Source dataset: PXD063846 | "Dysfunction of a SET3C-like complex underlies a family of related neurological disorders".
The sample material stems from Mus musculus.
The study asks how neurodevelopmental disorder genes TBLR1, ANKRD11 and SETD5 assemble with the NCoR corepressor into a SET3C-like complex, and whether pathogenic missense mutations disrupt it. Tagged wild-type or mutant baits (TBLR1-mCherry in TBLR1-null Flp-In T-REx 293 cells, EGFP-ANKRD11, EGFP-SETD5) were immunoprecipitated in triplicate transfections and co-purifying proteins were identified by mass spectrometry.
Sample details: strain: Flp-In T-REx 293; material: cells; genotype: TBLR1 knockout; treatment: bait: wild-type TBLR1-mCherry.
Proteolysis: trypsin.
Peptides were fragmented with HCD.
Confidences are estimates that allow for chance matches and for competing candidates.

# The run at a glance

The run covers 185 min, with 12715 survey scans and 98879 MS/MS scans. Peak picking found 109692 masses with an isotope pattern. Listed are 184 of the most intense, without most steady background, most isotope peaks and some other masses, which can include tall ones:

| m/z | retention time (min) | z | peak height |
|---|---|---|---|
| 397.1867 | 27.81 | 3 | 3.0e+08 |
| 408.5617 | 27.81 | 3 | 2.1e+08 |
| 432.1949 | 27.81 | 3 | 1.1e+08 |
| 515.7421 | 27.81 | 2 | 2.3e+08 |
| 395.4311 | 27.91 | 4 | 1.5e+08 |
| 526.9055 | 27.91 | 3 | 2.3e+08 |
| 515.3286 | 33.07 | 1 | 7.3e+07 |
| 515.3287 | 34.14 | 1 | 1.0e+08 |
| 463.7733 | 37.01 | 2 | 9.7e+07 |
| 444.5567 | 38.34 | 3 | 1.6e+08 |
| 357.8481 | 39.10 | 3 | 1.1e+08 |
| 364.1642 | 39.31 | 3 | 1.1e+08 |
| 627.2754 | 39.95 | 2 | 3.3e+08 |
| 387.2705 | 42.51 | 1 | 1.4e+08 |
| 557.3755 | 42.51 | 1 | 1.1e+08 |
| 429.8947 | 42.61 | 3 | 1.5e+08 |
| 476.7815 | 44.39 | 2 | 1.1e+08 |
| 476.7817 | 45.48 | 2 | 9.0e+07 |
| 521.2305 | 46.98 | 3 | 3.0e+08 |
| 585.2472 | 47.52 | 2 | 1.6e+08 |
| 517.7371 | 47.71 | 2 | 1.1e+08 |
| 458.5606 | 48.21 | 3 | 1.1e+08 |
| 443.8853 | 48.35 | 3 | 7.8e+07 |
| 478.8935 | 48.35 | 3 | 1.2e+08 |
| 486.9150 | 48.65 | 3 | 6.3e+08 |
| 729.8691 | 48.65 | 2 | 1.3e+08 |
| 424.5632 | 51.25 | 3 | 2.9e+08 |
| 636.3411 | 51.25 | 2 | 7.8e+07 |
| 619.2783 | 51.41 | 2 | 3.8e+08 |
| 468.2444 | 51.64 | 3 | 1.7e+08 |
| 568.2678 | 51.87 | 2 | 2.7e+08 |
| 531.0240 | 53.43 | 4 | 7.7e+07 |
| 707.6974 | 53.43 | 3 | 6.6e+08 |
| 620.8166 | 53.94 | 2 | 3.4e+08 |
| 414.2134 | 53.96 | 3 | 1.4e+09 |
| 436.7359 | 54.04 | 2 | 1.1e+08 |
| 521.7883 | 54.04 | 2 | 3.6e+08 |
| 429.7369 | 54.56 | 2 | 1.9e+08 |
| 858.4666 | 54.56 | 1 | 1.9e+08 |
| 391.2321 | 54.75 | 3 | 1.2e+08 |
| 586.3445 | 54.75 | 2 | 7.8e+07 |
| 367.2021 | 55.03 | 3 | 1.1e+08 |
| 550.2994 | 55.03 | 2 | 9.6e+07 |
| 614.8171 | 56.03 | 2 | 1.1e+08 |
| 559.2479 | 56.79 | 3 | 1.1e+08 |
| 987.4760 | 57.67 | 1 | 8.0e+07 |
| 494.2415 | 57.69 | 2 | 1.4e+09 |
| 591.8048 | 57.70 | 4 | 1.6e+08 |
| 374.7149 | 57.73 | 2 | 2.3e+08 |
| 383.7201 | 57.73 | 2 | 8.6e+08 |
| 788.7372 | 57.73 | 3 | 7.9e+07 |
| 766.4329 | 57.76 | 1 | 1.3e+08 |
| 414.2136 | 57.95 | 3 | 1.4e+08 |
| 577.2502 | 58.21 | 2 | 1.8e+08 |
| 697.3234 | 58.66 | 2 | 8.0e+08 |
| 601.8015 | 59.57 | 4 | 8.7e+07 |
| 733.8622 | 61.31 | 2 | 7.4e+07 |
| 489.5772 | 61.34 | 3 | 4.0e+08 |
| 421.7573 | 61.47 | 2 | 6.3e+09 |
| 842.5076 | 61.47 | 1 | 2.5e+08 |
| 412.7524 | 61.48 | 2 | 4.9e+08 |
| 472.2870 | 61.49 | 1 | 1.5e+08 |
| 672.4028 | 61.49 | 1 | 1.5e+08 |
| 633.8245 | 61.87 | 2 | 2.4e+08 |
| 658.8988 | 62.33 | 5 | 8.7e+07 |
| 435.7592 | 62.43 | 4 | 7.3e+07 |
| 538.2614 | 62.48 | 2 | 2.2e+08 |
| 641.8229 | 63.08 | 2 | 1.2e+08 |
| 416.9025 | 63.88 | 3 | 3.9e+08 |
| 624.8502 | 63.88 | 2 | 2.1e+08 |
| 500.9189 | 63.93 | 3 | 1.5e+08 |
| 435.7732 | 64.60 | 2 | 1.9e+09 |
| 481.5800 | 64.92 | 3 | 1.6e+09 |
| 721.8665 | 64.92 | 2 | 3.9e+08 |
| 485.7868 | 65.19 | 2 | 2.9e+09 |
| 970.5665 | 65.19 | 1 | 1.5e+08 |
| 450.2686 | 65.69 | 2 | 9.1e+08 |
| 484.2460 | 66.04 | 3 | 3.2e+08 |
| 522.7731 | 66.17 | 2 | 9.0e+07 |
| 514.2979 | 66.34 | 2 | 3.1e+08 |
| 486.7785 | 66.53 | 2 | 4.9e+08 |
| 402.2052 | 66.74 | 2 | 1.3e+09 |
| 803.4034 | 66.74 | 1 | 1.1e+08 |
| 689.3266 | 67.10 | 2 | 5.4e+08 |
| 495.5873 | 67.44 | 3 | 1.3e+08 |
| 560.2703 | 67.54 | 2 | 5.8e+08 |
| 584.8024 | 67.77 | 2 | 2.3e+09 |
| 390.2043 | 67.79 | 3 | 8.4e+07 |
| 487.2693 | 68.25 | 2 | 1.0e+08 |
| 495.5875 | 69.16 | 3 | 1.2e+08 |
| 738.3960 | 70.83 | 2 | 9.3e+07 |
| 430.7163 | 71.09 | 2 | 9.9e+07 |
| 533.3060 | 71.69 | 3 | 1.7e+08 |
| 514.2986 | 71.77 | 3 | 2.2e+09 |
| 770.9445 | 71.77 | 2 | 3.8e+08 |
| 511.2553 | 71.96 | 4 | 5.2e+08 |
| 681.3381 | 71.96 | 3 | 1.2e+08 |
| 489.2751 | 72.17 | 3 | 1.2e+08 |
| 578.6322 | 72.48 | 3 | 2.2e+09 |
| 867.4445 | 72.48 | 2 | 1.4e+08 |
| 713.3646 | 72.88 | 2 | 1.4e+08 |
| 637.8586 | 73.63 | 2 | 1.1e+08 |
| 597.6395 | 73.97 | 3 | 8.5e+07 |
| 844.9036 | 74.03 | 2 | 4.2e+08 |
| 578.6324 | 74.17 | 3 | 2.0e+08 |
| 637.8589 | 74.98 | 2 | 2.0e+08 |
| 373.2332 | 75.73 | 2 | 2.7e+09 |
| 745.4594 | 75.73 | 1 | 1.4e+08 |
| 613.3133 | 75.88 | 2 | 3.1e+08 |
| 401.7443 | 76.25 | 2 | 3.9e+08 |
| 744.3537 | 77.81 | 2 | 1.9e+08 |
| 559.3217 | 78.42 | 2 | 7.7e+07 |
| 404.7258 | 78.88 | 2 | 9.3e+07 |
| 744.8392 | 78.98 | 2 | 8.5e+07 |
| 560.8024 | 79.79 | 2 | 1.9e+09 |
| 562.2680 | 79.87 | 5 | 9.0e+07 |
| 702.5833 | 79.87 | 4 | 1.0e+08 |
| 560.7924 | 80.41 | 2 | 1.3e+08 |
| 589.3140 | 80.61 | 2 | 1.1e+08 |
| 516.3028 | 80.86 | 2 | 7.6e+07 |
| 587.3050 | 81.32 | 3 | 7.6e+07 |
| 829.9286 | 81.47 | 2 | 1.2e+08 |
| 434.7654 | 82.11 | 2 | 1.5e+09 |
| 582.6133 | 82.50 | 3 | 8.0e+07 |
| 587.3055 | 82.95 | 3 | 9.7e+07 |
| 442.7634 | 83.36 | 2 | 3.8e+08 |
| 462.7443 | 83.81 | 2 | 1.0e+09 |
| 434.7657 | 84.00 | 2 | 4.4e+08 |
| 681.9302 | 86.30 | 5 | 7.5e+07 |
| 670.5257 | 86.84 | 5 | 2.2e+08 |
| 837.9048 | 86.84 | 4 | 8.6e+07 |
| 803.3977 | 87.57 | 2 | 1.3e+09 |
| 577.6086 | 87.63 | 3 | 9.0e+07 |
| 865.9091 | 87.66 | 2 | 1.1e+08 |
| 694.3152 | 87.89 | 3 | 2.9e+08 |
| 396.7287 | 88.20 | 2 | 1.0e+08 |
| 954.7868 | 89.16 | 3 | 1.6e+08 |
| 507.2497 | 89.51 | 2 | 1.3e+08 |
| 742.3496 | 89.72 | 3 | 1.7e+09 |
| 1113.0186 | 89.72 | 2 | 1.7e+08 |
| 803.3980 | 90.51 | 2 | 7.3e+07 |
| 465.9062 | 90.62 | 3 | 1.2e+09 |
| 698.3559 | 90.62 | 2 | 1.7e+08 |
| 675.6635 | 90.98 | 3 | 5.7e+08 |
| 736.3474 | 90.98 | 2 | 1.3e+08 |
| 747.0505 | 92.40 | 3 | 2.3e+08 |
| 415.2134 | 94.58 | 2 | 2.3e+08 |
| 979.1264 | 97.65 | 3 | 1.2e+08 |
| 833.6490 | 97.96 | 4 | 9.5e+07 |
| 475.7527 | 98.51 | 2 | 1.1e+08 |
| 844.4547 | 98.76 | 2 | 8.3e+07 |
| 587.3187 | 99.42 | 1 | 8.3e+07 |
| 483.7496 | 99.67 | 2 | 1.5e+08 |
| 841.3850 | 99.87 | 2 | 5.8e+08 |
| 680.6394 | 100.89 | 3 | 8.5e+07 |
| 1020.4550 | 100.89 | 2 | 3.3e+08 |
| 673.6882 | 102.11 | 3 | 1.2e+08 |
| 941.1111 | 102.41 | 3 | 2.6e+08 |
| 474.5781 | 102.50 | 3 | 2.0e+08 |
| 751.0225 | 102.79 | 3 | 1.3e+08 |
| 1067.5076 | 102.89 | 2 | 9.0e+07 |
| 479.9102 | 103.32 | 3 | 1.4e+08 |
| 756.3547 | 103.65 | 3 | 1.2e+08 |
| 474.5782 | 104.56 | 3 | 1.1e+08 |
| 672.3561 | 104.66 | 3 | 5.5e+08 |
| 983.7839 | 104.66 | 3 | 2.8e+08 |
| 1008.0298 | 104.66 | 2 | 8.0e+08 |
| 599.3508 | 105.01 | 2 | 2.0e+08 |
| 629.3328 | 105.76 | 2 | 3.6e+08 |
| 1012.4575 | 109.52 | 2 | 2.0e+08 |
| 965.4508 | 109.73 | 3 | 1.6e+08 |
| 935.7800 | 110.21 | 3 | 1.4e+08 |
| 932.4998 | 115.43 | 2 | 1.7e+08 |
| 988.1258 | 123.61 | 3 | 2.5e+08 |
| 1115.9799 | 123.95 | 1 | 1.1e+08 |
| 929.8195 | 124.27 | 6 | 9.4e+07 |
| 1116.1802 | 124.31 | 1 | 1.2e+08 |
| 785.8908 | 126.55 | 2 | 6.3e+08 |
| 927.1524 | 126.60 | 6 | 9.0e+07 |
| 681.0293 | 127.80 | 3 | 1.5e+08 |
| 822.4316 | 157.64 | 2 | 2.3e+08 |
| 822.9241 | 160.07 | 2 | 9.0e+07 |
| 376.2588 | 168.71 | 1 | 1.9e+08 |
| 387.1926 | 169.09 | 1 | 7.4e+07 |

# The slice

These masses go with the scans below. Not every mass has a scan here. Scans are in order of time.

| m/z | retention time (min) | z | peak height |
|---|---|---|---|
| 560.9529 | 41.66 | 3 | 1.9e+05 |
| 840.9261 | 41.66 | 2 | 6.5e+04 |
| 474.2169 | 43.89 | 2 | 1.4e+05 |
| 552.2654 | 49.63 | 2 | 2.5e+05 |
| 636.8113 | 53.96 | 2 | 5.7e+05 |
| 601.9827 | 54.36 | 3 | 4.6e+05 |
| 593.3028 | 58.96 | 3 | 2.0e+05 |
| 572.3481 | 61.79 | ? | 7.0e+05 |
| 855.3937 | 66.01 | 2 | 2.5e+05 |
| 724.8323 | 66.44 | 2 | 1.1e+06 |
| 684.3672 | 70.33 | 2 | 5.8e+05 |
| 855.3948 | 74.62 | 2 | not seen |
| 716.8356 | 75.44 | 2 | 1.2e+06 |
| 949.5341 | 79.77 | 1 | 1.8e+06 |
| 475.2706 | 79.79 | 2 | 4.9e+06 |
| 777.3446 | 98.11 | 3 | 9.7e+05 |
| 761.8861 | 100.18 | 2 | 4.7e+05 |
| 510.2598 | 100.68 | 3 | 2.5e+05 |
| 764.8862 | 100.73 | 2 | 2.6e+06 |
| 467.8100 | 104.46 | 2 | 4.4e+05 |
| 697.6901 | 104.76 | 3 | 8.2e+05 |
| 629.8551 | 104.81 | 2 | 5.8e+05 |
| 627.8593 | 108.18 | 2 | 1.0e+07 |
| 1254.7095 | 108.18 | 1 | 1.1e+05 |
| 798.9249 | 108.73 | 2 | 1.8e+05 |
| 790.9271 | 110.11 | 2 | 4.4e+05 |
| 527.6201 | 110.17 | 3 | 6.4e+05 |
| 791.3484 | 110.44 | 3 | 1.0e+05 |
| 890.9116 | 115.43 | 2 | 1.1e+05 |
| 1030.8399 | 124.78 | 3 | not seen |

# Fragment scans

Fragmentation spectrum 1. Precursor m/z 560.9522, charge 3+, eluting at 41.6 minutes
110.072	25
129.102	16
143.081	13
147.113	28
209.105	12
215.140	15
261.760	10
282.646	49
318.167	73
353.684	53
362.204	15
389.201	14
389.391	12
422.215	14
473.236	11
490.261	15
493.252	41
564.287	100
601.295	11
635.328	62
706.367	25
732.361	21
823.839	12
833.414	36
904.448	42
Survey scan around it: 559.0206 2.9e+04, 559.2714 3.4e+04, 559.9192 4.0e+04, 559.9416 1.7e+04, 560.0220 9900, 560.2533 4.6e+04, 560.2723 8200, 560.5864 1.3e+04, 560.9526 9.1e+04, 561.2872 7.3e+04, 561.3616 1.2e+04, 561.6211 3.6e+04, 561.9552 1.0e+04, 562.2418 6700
What each peak is: 110.072 = H immonium | 129.102 = y1-18 | 143.081 = int(AA) | 147.113 = y1 | 209.105 = b2 | 282.646 = b7^2 | 318.167 = b8^2 | 353.684 = b9^2 | 362.204 = y4 | 389.201 = b10^2 | 422.215 = b5 | 473.236 = y5-17 | 490.261 = y5 | 493.252 = b6 | 564.287 = b7 | 601.295 = y6-17 | 635.328 = b8 | 706.367 = b9 | 732.361 = y7 | 833.414 = y8 | 904.448 = y9
ID: HAAAAAAAAAATNQQGSAK [confident, 99%]

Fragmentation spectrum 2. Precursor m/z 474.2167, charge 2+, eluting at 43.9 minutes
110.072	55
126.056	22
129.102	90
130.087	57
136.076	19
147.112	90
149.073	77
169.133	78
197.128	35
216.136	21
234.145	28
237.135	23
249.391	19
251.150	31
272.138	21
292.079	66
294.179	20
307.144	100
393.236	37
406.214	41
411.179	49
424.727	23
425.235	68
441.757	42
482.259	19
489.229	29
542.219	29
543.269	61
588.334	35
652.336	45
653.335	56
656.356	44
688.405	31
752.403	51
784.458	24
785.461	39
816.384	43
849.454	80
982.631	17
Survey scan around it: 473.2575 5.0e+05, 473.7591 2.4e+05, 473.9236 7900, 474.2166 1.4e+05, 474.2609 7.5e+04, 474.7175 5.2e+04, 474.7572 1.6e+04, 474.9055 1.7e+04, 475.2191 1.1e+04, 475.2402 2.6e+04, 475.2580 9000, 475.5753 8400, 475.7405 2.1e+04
What each peak is: 110.072 = H immonium | 129.102 = y1-18 | 130.087 = y1-17 | 147.112 = y1 | 272.138 = y4^2 | 292.079 = b2 | 307.144 = y2 | 406.214 = y3 | 411.179 = int(C[+57.0215]IH) | 542.219 = b4 | 543.269 = y4 | 656.356 = y5 | 816.384 = y6
ID: MC[+57.0215]IHVC[+57.0215]K [confident, 99%]

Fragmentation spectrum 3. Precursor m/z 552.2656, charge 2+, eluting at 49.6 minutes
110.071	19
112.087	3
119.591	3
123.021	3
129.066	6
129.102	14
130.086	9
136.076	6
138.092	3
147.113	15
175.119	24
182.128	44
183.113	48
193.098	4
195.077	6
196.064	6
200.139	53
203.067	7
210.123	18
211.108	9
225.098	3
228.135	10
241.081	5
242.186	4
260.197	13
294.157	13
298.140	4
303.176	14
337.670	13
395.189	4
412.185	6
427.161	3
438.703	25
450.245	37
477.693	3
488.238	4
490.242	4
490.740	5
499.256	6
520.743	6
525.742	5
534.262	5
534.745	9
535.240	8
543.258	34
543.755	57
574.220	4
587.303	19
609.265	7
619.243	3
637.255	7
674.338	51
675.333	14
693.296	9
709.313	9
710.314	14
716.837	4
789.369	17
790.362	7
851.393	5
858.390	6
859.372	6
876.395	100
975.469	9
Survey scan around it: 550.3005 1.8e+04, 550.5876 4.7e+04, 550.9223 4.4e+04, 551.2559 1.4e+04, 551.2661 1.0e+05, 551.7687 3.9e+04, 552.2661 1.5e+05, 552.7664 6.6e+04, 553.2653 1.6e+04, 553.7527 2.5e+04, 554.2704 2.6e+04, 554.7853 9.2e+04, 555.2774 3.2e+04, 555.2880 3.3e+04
What each peak is: 110.071 = H immonium | 112.087 = R-17 immonium | 175.119 = y1 | 200.139 = a2 | 203.067 = int(SD) | 210.123 = b2-18 | 211.108 = b2-17 | 225.098 = int(SH) | 228.135 = b2 | 294.157 = y4^2 | 298.140 = b3-17 | 303.176 = y2 | 337.670 = y5^2 | 395.189 = y6^2 | 412.185 = b4-18 | 427.161 = int(SDSH) | 438.703 = y7^2 | 450.245 = y3 | 488.238 = y8^2 | 543.258 = precursor-18^2 | 543.755 = precursor-17^2 | 587.303 = y4 | 637.255 = b6-17 | 674.338 = y5 | 789.369 = y6 | 858.390 = y7-18 | 859.372 = y7-17 | 876.395 = y7 | 975.469 = y8
ID: QVSDSHFQR [confident, 99%]

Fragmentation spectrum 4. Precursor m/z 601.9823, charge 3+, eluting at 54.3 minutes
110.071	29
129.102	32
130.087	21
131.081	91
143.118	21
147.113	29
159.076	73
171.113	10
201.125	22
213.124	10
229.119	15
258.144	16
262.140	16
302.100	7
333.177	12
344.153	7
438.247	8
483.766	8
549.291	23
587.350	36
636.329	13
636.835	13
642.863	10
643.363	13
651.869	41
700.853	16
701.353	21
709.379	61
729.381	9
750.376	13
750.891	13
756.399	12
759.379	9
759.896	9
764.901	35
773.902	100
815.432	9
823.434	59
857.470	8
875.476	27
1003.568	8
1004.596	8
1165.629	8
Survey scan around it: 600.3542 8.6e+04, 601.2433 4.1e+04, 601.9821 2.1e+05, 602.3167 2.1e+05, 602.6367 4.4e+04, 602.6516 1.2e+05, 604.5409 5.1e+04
What each peak is: 129.102 = y1-18 | 130.087 = y1-17 | 131.081 = a2 | 143.118 = int(AV-28) | 147.113 = y1 | 159.076 = b2 | 171.113 = int(AV) | 201.125 = int(LS) | 229.119 = int(VE) | 258.144 = b3 | 262.140 = y2 | 302.100 = int(DEG) | 333.177 = y3 | 438.247 = y8^2 | 549.291 = y15^3 | 587.350 = y11^2 | 642.863 = y12-18^2 | 643.363 = y12-18^2 iso1 | 651.869 = y12^2 | 709.379 = y13^2 | 764.901 = y14-18^2 | 773.902 = y14^2 | 823.434 = y15^2 | 857.470 = y8-18 | 875.476 = y8 | 1003.568 = y9
ID: SAVEDEGLKGK[+28.0313]LSEADK [tentative, 45%]; or SAVEDEGLKGK[+28.0313]ISEADK [tentative, 45%]
Leucine and isoleucine cannot be told apart here.

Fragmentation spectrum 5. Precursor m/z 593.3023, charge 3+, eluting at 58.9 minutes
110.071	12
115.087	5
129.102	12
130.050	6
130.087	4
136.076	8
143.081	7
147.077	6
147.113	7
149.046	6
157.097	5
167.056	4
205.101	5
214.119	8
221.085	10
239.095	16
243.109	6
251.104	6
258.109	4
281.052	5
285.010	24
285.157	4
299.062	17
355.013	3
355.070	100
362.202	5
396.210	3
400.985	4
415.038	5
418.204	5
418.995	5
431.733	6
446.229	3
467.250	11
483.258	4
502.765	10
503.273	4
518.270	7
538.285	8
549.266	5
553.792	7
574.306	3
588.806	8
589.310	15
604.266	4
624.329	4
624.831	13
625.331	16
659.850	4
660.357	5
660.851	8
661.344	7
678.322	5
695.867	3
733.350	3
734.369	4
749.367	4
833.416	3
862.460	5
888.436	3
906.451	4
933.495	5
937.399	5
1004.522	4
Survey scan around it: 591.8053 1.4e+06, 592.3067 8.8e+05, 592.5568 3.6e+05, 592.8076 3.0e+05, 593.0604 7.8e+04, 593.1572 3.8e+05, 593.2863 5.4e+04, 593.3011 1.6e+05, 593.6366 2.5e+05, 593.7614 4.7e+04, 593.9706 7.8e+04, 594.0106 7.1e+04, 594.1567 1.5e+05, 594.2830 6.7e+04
What each peak is: 110.071 = H immonium | 130.050 = y1-17 | 147.077 = y1 | 258.109 = y2-17 | 396.210 = b8^2 | 431.733 = b9^2 | 467.250 = b10^2 | 502.765 = b11^2 | 538.285 = b12^2 | 733.350 = y16^2 | 862.460 = b9 | 933.495 = b10 | 1004.522 = b11
ID: LAQQHAAAAAAAAAATNQQ [leaning, 80%]

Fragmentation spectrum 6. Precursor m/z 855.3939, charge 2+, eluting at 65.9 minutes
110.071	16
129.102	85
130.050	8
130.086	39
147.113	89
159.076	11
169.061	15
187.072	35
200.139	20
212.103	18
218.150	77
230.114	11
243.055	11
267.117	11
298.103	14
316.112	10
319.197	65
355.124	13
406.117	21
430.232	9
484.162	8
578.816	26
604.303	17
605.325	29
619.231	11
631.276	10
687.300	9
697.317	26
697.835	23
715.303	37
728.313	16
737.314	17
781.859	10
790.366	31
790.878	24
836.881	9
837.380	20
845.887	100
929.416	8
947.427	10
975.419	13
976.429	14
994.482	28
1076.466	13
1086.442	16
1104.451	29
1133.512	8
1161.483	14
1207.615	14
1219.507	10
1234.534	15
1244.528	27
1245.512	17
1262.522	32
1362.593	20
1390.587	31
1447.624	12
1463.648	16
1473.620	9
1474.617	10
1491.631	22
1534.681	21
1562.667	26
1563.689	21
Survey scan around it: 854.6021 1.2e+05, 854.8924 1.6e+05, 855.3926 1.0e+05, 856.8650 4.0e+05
What each peak is: -
ID: unassigned

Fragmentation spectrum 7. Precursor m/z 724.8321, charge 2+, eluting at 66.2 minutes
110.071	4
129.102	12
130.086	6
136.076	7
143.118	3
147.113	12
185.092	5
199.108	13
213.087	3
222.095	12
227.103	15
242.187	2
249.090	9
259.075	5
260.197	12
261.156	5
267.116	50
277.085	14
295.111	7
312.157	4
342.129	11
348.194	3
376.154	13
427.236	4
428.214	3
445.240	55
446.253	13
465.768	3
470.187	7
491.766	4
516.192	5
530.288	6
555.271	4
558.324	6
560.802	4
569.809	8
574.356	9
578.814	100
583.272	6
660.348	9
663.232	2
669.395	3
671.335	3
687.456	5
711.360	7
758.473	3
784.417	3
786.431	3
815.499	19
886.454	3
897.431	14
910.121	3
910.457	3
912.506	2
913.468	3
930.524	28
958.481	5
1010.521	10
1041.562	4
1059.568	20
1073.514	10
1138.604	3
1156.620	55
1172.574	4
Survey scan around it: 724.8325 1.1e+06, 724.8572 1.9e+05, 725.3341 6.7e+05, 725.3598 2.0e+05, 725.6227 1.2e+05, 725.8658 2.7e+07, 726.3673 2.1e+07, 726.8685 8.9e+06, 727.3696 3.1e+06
What each peak is: 129.102 = y1-18 | 130.086 = y1-17 | 147.113 = y1 | 213.087 = b2-64 | 249.090 = a2 | 259.075 = b2-18 | 261.156 = y2 | 277.085 = b2 | 312.157 = b3-64 | 348.194 = y3 | 376.154 = b3 | 427.236 = y4-18 | 428.214 = y4-17 | 445.240 = y4 | 558.324 = y5 | 663.232 = b6 | 786.431 = y7 | 958.481 = y9 | 1073.514 = y10 | 1172.574 = y11
ID: M[+15.9949]EVDGDVEIPSNK [confident, 99%]

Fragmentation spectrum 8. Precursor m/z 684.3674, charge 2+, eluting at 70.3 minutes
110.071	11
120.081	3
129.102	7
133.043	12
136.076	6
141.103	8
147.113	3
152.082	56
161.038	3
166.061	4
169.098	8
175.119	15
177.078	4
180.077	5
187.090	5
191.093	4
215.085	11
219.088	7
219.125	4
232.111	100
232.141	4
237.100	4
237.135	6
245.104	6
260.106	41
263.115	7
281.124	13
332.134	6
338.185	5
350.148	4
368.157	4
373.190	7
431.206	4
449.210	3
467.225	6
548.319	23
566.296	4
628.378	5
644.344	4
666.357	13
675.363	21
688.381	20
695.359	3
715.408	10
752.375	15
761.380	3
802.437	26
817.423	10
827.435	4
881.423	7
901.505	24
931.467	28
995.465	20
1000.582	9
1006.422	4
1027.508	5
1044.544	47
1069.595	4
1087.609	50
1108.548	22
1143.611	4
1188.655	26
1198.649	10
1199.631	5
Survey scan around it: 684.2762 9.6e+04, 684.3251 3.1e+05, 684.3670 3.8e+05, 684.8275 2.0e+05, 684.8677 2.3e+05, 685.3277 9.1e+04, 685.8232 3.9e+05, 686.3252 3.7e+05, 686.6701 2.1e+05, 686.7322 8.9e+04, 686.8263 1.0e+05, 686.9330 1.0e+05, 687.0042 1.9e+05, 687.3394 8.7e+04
What each peak is: 110.071 = H immonium | 152.082 = a1 | 175.119 = y1 | 180.077 = b1 | 263.115 = b2-18 | 281.124 = b2 | 350.148 = b3-18 | 368.157 = b3 | 449.210 = b4-18 | 467.225 = b4 | 566.296 = b5 | 628.378 = y6 | 675.363 = precursor-18^2 | 715.408 = y7 | 802.437 = y8 | 901.505 = y9 | 1000.582 = y10 | 1069.595 = y11-18 | 1087.609 = y11 | 1188.655 = y12
ID: [+42.0106]-HTSVVSSGPSVLR [leaning, 70%]

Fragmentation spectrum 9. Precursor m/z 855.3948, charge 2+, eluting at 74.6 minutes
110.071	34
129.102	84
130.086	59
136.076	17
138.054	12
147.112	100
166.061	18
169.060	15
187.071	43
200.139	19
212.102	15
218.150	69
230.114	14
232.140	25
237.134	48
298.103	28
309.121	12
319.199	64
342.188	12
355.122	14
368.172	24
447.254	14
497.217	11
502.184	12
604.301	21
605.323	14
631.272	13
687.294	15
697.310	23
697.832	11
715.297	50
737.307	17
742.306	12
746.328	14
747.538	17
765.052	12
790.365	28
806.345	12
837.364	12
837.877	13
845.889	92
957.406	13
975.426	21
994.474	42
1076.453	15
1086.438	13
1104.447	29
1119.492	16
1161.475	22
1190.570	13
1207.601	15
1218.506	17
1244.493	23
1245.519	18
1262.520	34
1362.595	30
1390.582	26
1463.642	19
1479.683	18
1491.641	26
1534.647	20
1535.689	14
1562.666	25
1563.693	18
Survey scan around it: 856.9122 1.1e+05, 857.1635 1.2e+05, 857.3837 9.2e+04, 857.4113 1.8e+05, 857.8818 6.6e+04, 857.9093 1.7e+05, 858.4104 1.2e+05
What each peak is: -
ID: not identified

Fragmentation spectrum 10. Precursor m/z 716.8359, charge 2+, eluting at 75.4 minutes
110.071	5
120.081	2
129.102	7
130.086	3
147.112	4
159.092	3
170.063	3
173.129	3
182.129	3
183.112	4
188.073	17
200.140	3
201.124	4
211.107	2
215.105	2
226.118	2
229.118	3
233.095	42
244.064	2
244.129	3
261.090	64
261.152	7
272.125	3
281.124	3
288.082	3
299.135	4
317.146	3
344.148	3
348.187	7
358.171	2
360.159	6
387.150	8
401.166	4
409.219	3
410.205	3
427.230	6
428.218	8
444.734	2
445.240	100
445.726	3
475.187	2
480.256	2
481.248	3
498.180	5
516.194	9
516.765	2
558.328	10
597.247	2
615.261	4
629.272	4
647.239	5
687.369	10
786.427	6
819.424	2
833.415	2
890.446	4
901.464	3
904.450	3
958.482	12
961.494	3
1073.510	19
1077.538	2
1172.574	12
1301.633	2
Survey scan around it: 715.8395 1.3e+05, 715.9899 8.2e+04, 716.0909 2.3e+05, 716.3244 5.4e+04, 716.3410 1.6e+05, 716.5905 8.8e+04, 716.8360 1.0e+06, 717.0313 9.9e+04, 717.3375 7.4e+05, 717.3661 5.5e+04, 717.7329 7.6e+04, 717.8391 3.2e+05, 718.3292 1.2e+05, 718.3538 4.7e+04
Against scan 7, the neutral mass is about 15.99 Da lighter. Recurring here: scan 7's y2, y3, y4, y5, y7, y9, y10 and y11. Moved by the same mass: scan 7's b2 to 261.090, b3 to 360.159, b6 to 647.239.
What each peak is: 129.102 = y1-18 | 130.086 = y1-17 | 147.112 = y1 | 201.124 = int(EV-28) | 211.107 = int(EV-18) | 229.118 = int(EV) | 233.095 = a2 | 244.129 = y2-17 | 261.090 = b2 | 261.152 = y2 | 272.125 = int(VDG) | 281.124 = int(PSN-18) | 288.082 = int(DGD) | 299.135 = int(PSN) | 348.187 = y3 | 360.159 = b3 | 387.150 = int(VDGD) | 401.166 = int(EVDG) | 427.230 = y4-18 | 428.218 = y4-17 | 445.240 = y4 | 475.187 = b4 | 558.328 = y5 | 647.239 = b6 | 687.369 = y6 | 786.427 = y7 | 901.464 = y8 | 958.482 = y9 | 1073.510 = y10 | 1172.574 = y11 | 1301.633 = y12
ID: MEVDGDVEIPSNK [confident, 99%]

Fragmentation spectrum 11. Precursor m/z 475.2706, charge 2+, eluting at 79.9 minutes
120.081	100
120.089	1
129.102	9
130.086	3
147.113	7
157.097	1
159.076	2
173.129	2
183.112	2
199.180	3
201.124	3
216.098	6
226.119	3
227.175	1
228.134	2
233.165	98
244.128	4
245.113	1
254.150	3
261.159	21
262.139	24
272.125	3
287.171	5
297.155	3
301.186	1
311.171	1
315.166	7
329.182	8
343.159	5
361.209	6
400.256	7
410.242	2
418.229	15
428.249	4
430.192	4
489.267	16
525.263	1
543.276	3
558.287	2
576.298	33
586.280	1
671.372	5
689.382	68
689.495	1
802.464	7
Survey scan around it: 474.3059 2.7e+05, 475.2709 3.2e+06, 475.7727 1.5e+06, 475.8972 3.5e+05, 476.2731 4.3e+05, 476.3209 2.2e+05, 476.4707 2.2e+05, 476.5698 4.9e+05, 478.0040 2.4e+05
What each peak is: 120.081 = F immonium | 129.102 = y1-18 | 130.086 = y1-17 | 147.113 = y1 | 157.097 = int(GV) | 159.076 = int(SA) | 173.129 = int(LS-28) | 183.112 = int(LS-18) | 199.180 = int(IL-28) | 201.124 = int(LS) | 216.098 = int(SAG) | 227.175 = int(IL) | 228.134 = int(AGV) | 233.165 = a2 | 244.128 = y2-18 | 245.113 = y2-17 | 261.159 = b2 | 262.139 = y2 | 272.125 = int(GVD) | 315.166 = int(SAGV) | 329.182 = int(LSAG) | 343.159 = int(AGVD) | 361.209 = y3 | 418.229 = y4 | 489.267 = y5 | 558.287 = y6-18 | 576.298 = y6 | 671.372 = y7-18 | 689.382 = y7 | 802.464 = y8
ID: FILSAGVDK [confident, 99%]

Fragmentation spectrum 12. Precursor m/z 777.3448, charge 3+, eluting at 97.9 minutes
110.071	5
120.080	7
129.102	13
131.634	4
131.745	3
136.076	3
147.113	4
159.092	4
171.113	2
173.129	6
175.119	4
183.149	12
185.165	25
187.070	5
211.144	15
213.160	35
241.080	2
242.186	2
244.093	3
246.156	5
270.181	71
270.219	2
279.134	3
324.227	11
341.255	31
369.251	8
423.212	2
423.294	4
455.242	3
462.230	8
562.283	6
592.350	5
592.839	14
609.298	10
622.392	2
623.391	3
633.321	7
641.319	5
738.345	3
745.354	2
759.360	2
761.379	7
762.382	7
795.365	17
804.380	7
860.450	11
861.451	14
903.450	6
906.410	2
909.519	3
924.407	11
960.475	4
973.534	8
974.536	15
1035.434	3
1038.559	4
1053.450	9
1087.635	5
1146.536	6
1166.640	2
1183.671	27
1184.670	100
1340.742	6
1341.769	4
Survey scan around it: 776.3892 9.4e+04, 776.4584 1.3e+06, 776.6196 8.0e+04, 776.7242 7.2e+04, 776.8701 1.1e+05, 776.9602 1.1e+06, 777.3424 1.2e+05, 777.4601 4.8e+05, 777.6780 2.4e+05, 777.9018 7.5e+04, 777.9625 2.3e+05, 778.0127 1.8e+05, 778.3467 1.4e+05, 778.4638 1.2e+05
What each peak is: 110.071 = H immonium | 120.080 = F immonium | 136.076 = Y immonium | 159.092 = W immonium | 175.119 = y1 | 246.156 = y2 | 455.242 = b4 | 462.230 = y4 | 609.298 = y5 | 641.319 = b5 | 738.345 = y6 | 795.365 = y7 | 804.380 = b6 | 903.450 = b7 | 924.407 = y8 | 960.475 = b8 | 1035.434 = y9-18 | 1053.450 = y9 | 1146.536 = b10
ID: AFVHWYVGEGMEEGEFSEAR [confident, 99%]
Likely interfering peptide: VLGVPIIVQASQAEK, 2+, precursor 776.46. Ions: 147.113 = y1 | 213.160 = b2 | 270.181 = b3 | 369.251 = b4 | 562.283 = y5 | 633.321 = y6 | 761.379 = y7 | 860.450 = y8 | 973.534 = y9 | 1183.671 = y11

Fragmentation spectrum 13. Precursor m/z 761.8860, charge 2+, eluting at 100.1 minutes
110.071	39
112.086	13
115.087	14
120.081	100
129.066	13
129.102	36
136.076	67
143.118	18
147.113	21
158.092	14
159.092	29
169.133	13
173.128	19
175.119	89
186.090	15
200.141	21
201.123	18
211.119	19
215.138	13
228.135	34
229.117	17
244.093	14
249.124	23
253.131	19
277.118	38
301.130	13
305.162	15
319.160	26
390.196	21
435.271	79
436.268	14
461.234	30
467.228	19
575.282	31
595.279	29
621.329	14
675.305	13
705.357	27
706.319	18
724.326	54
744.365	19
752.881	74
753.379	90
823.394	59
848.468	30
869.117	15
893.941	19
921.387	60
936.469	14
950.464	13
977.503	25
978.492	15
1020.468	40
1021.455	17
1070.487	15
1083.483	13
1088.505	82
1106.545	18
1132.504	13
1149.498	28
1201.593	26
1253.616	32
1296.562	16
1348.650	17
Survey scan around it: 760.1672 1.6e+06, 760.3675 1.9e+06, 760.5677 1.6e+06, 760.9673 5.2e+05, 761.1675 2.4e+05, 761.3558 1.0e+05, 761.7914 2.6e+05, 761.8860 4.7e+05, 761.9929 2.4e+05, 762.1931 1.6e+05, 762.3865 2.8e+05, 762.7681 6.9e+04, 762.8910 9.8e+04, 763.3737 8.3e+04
What each peak is: 112.086 = R-17 immonium | 120.081 = F immonium | 158.092 = y1-17 | 175.119 = y1 | 200.141 = int(LN-28) | 201.123 = int(DL-28) | 228.135 = int(LN) | 229.117 = int(DL) | 249.124 = int(FE-28) | 253.131 = b2-17 | 277.118 = int(FE) | 305.162 = y2-17 | 435.271 = y3 | 621.329 = y5 | 675.305 = b5 | 705.357 = y11^2 | 752.881 = precursor-18^2 | 753.379 = precursor-17^2 | 848.468 = y7 | 977.503 = y8 | 1070.487 = b9-18 | 1088.505 = b9 | 1106.545 = y9 | 1201.593 = b10 | 1253.616 = y10 | 1348.650 = b11
ID: [+42.0106]-ARFEELNADLFR [leaning, 70%]

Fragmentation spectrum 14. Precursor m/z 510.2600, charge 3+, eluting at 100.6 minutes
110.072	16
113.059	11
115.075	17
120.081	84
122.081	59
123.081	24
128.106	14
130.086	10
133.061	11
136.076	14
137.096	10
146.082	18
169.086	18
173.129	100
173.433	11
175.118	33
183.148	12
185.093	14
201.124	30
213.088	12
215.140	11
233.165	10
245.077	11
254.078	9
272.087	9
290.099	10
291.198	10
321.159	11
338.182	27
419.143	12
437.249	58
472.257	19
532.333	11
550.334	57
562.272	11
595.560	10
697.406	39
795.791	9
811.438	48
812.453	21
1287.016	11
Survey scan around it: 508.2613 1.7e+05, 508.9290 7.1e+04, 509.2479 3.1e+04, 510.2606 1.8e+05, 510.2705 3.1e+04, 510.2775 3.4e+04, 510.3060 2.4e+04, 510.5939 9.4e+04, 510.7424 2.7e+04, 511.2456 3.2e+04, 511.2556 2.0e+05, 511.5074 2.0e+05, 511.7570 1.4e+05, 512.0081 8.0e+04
What each peak is: 120.081 = F immonium | 136.076 = Y immonium | 173.129 = a2 | 175.118 = y1 | 201.124 = b2 | 245.077 = int(DE) | 272.087 = int(SSD-18) | 290.099 = int(SSD) | 321.159 = y2-17 | 338.182 = y2 | 419.143 = int(SSDE) | 437.249 = y3 | 550.334 = y4 | 697.406 = y5 | 811.438 = y6
ID: SISSDEVNFLVYR [confident, 99%]

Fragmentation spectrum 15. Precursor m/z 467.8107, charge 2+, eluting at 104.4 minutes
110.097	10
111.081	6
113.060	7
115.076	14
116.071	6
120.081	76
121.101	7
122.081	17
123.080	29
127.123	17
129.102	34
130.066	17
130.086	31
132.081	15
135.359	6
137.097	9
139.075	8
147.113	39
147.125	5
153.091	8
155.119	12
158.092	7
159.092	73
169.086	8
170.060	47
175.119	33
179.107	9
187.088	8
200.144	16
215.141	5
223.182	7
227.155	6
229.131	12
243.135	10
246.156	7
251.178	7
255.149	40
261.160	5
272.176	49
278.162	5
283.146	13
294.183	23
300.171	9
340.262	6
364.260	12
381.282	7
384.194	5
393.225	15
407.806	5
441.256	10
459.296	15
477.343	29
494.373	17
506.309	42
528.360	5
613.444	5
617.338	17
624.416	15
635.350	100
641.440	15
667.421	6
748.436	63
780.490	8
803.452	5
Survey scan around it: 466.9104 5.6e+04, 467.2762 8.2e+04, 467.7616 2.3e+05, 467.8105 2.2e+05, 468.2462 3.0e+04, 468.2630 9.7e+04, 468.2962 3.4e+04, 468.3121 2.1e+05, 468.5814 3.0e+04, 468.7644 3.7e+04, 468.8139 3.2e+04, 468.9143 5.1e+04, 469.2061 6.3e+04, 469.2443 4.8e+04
What each peak is: 120.081 = F immonium | 127.123 = a1 | 129.102 = y1-18 | 130.086 = y1-17 | 147.113 = y1 | 155.119 = b1 | 251.178 = b2-17 | 294.183 = y2 | 340.262 = int(LIL) | 364.260 = b3-17 | 381.282 = b3 | 441.256 = y3 | 459.296 = precursor-17^2 | 477.343 = b4-17 | 494.373 = b4 | 613.444 = a5 | 624.416 = b5-17 | 641.440 = b5 | 667.421 = y5
ID: [+26.0157]-KLILFFK [fairly confident, 90%]

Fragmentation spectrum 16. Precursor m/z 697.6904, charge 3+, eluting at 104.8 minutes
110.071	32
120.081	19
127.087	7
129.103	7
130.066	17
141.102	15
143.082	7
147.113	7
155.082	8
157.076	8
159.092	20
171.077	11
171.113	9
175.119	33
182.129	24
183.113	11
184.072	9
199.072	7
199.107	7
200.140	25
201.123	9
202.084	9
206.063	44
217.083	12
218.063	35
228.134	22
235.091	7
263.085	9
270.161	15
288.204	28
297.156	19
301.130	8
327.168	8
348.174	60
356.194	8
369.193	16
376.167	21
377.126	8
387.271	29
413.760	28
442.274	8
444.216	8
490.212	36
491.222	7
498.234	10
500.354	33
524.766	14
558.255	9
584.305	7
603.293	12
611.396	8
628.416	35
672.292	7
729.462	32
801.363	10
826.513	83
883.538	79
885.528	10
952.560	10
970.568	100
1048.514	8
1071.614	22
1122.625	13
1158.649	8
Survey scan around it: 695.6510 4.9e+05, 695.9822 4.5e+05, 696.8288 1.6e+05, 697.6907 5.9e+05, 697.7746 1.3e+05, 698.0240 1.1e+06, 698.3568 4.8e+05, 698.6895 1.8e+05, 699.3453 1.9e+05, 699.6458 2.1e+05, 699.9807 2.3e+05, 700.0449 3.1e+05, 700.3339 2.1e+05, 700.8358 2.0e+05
What each peak is: 175.119 = y1 | 218.063 = b1 | 288.204 = y2 | 387.271 = y3 | 442.274 = y8^2 | 603.293 = b5 | 801.363 = b7-17 | 883.538 = y8 | 1071.614 = y10 | 1158.649 = y11
ID: [+57.0215]-C[+57.0215]LGSKQSDSSTPKPSSVLR [doubtful, 35%]

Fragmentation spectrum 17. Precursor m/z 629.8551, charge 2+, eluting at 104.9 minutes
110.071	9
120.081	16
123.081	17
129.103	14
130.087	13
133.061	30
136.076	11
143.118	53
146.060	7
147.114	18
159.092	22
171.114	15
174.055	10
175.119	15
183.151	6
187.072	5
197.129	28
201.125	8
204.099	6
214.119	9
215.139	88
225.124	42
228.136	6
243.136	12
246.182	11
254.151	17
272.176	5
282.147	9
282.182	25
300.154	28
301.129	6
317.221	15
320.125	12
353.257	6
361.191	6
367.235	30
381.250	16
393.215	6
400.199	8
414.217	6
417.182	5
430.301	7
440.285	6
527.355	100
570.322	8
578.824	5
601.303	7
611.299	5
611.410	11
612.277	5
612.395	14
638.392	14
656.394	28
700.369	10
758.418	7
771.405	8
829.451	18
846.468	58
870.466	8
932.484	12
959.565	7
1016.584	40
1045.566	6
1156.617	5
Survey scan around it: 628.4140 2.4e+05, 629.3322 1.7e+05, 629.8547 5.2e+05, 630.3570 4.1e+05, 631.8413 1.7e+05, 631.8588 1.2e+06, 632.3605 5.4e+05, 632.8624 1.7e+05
What each peak is: 129.103 = y1-18 | 130.087 = y1-17 | 143.118 = int(LG-28) | 147.114 = y1 | 159.092 = W immonium | 171.114 = int(LG) | 215.139 = a2 | 225.124 = b2-18 | 243.136 = b2 | 246.182 = y2 | 282.147 = b3-18 | 282.182 = int(PLA) | 300.154 = b3 | 317.221 = y3 | 320.125 = int(W[+3.9949]E) | 381.250 = int(PLAV) | 430.301 = y4 | 527.355 = y5 | 638.392 = y6-18 | 656.394 = y6 | 829.451 = y7-17 | 846.468 = y7 | 959.565 = y8 | 1016.584 = y9
ID: ELGIW[+3.9949]EPLAVK [fairly confident, 90%]

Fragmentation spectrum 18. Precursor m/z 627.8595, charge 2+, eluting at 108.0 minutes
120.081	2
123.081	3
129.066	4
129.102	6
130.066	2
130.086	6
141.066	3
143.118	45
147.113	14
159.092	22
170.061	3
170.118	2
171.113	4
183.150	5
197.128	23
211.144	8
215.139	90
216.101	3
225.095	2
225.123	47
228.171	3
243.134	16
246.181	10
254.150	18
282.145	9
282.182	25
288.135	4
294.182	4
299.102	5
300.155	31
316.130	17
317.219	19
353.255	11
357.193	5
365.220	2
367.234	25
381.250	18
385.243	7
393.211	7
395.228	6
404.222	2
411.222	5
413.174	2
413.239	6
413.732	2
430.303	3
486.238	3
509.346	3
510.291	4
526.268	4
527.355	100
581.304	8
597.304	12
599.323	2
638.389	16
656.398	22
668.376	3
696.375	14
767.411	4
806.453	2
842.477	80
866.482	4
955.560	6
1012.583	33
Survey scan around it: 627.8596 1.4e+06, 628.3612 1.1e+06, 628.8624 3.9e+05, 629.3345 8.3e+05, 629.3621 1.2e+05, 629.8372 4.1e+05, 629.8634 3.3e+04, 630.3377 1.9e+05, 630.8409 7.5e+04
Relative to scan 17, the neutral mass is about 3.99 Da lighter. Recurring here: scan 17's b2, b3, y1, y2, y3, y4, y5 and y6. Shifted by that mass: scan 17's y7 to 842.477, y8 to 955.560, y9 to 1012.583.
What each peak is: 129.102 = y1-18 | 130.086 = y1-17 | 143.118 = int(LG-28) | 147.113 = y1 | 159.092 = W immonium | 171.113 = int(LG) | 183.150 = int(PL-28) | 211.144 = int(PL) | 215.139 = a2 | 225.123 = b2-18 | 228.171 = y2-18 | 243.134 = b2 | 246.181 = y2 | 282.145 = b3-18 | 282.182 = int(PLA) | 288.135 = int(WE-28) | 300.155 = b3 | 316.130 = int(WE) | 317.219 = y3 | 357.193 = int(GIW) | 381.250 = int(PLAV) | 385.243 = a4 | 395.228 = b4-18 | 411.222 = int(EPLA) | 413.239 = b4 | 430.303 = y4 | 486.238 = int(GIWE) | 526.268 = int(IWEP) | 527.355 = y5 | 581.304 = b5-18 | 599.323 = b5 | 638.389 = y6-18 | 656.398 = y6 | 842.477 = y7 | 955.560 = y8 | 1012.583 = y9
ID: ELGIWEPLAVK [confident, 99%]

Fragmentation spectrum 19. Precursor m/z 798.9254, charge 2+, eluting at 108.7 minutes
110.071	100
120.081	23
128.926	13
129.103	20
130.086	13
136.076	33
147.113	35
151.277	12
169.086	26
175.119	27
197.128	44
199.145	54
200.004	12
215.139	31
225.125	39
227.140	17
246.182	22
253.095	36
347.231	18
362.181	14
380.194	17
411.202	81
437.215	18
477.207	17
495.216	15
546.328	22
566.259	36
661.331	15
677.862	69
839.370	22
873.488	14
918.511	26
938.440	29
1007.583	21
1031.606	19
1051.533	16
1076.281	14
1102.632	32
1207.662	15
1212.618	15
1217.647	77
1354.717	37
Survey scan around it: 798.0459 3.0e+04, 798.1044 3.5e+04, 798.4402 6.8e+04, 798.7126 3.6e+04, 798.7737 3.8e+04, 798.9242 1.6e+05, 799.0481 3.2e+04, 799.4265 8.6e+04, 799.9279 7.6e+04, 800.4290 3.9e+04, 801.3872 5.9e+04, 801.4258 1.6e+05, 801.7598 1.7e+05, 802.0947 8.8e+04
What each peak is: 110.071 = H immonium | 129.103 = y1-18 | 130.086 = y1-17 | 147.113 = y1 | 215.139 = a2 | 225.125 = b2-18 | 246.182 = y2 | 253.095 = int(HD) | 347.231 = y3 | 362.181 = b3-18 | 380.194 = b3 | 437.215 = int(LHDA) | 477.207 = b4-18 | 495.216 = b4 | 546.328 = y5 | 566.259 = b5 | 661.331 = b6-18 | 677.862 = y12^2 | 839.370 = b7 | 918.511 = y8 | 938.440 = b8 | 1031.606 = y9 | 1051.533 = b9 | 1102.632 = y10 | 1217.647 = y11 | 1354.717 = y12
ID: [+42.0106]-SLHDALC[+57.0215]VLAQTVK [fairly confident, 85%]

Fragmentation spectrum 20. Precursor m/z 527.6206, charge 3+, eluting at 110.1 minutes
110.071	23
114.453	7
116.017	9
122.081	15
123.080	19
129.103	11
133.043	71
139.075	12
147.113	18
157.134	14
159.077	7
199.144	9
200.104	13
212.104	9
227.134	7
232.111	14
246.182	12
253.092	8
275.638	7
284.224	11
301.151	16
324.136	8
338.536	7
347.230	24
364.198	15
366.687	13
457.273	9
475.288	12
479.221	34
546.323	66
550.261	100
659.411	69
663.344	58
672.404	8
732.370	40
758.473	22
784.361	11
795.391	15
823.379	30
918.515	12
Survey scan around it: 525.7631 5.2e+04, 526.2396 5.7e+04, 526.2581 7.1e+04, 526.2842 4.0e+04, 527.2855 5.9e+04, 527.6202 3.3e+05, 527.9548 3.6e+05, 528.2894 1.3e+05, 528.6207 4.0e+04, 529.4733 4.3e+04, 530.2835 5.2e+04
Against scan 19, the neutral mass is about 16.00 Da lighter. Shared peaks include scan 19's y1, y2, y3, y5 and y8. Shifted by that mass: that scan's b3 to 364.198, b4 to 479.221, b5 to 550.261, b7 to 823.379.
What each peak is: 110.071 = H immonium | 129.103 = y1-18 | 133.043 = C(cam) immonium | 147.113 = y1 | 199.144 = a2 | 200.104 = int(AQ) | 246.182 = y2 | 253.092 = int(HD) | 275.638 = b5^2 | 301.151 = int(AQT) | 347.230 = y3 | 364.198 = b3 | 457.273 = y4-18 | 475.288 = y4 | 479.221 = b4 | 546.323 = y5 | 550.261 = b5 | 659.411 = y6 | 663.344 = b6 | 758.473 = y7 | 823.379 = b7 | 918.515 = y8
ID: [+26.0157]-SLHDALC[+57.0215]VLAQTVK [fairly confident, 85%]

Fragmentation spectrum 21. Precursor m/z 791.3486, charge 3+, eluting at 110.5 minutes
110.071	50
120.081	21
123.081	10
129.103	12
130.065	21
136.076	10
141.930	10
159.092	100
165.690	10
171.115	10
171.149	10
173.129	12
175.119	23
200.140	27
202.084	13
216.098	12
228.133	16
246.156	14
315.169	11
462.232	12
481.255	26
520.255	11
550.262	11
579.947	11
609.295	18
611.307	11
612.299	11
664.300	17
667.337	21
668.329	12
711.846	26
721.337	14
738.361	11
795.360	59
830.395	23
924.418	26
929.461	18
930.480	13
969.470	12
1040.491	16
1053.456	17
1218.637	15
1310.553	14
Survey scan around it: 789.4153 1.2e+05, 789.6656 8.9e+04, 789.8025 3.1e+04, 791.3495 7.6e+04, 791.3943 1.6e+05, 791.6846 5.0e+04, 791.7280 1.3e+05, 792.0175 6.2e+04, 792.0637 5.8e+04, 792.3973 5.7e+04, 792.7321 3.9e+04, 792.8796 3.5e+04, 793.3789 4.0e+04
Relative to scan 12, the neutral mass is about 42.01 Da heavier. Recurring here: that scan's y1, y2, y4, y5, y7, y8 and y9.
What each peak is: 110.071 = H immonium | 120.081 = F immonium | 136.076 = Y immonium | 159.092 = W immonium | 175.119 = y1 | 246.156 = y2 | 462.232 = y4 | 481.255 = b4 | 609.295 = y5 | 667.337 = b5 | 795.360 = y7 | 830.395 = b6 | 924.418 = y8 | 929.461 = b7 | 1053.456 = y9
ID: [+26.0157]-AFVHWYVGEGM[+15.9949]EEGEFSEAR [leaning, 80%]

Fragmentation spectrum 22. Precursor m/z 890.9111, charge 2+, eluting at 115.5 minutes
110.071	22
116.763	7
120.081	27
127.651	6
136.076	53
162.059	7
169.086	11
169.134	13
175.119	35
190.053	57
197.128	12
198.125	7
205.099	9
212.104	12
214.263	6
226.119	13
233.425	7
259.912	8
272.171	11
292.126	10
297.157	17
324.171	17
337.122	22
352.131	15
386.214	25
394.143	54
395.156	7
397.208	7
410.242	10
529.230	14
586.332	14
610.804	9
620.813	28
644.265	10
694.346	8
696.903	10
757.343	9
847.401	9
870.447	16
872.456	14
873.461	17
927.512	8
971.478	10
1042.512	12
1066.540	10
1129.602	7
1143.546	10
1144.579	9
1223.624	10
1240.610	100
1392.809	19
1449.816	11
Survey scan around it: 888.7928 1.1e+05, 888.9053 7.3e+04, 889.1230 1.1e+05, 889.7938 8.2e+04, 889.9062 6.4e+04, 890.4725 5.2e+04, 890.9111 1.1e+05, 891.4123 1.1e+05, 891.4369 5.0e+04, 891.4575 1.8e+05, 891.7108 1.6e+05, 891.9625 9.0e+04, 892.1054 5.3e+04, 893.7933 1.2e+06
What each peak is: 110.071 = H immonium | 120.081 = F immonium | 162.059 = a1 | 175.119 = y1 | 190.053 = b1 | 205.099 = int(FG) | 337.122 = b2 | 394.143 = b3 | 529.230 = y4 | 620.813 = y11^2 | 644.265 = y5 | 694.346 = y12^2 | 757.343 = y6 | 847.401 = b8-64 | 971.478 = y8 | 1042.512 = y9 | 1143.546 = y10 | 1240.610 = y11
ID: [+42.0106]-M[+15.9949]FGFPTATLLDC[+57.0215]HGR [confident, 99%]

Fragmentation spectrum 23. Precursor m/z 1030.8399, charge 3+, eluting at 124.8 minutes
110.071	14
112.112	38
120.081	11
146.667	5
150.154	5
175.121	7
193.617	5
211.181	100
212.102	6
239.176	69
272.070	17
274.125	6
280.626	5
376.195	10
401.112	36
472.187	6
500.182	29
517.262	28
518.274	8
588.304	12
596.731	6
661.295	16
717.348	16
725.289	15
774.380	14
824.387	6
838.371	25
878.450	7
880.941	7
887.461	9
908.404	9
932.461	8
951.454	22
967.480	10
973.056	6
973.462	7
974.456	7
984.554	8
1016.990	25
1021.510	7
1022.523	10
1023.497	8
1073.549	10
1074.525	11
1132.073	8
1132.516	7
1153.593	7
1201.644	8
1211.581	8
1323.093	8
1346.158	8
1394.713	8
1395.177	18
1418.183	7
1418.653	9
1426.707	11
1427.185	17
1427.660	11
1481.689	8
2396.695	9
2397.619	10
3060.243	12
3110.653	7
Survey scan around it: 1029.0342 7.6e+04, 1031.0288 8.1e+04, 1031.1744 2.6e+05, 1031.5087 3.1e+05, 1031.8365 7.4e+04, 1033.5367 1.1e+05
What each peak is: 110.071 = H immonium | 175.121 = y1 | 211.181 = a2 | 239.176 = b2 | 376.195 = y3 | 517.262 = b4 | 588.304 = b5 | 661.295 = y6-64 | 717.348 = b6 | 725.289 = y6 | 774.380 = y7-64 | 838.371 = y7 | 887.461 = y8-64 | 951.454 = y8 | 1023.497 = y18^2 | 1418.183 = y25-17^2 | 1481.689 = y13
ID: [+26.0157]-VLYDAEISQIHQSVTDTNVILSM[+15.9949]DNSR [tentative, 40%]

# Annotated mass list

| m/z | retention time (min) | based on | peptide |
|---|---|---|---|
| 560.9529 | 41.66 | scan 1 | HAAAAAAAAAATNQQGSAK |
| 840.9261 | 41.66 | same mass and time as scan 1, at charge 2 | HAAAAAAAAAATNQQGSAK |
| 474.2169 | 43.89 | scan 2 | MC[+57.0215]IHVC[+57.0215]K |
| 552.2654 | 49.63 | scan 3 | QVSDSHFQR |
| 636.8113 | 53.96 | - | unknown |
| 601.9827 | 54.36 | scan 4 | SAVEDEGLKGK[+28.0313]LSEADK (I or L uncertain) |
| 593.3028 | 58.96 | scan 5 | LAQQHAAAAAAAAAATNQQ (uncertain) |
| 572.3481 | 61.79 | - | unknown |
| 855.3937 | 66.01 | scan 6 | unknown |
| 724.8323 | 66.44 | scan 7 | M[+15.9949]EVDGDVEIPSNK |
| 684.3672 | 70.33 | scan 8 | [+42.0106]-HTSVVSSGPSVLR (uncertain) |
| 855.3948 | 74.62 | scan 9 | unknown |
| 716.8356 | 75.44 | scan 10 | MEVDGDVEIPSNK |
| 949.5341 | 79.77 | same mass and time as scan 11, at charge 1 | FILSAGVDK |
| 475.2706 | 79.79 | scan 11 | FILSAGVDK |
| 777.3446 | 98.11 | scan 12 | AFVHWYVGEGMEEGEFSEAR |
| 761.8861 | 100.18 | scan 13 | [+42.0106]-ARFEELNADLFR (uncertain) |
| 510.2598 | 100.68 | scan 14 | SISSDEVNFLVYR |
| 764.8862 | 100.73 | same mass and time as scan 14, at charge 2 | SISSDEVNFLVYR |
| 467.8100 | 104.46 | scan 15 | [+26.0157]-KLILFFK |
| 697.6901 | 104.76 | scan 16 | [+57.0215]-C[+57.0215]LGSKQSDSSTPKPSSVLR (only a guess) |
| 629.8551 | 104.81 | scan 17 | ELGIW[+3.9949]EPLAVK |
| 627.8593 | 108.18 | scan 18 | ELGIWEPLAVK |
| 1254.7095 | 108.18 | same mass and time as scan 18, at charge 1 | ELGIWEPLAVK |
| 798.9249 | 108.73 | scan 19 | [+42.0106]-SLHDALC[+57.0215]VLAQTVK |
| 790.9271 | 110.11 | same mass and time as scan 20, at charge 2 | [+26.0157]-SLHDALC[+57.0215]VLAQTVK |
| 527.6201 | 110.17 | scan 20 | [+26.0157]-SLHDALC[+57.0215]VLAQTVK |
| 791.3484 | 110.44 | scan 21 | [+26.0157]-AFVHWYVGEGM[+15.9949]EEGEFSEAR (uncertain) |
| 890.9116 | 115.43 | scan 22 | [+42.0106]-M[+15.9949]FGFPTATLLDC[+57.0215]HGR |
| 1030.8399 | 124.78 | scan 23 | [+26.0157]-VLYDAEISQIHQSVTDTNVILSM[+15.9949]DNSR (only a guess) |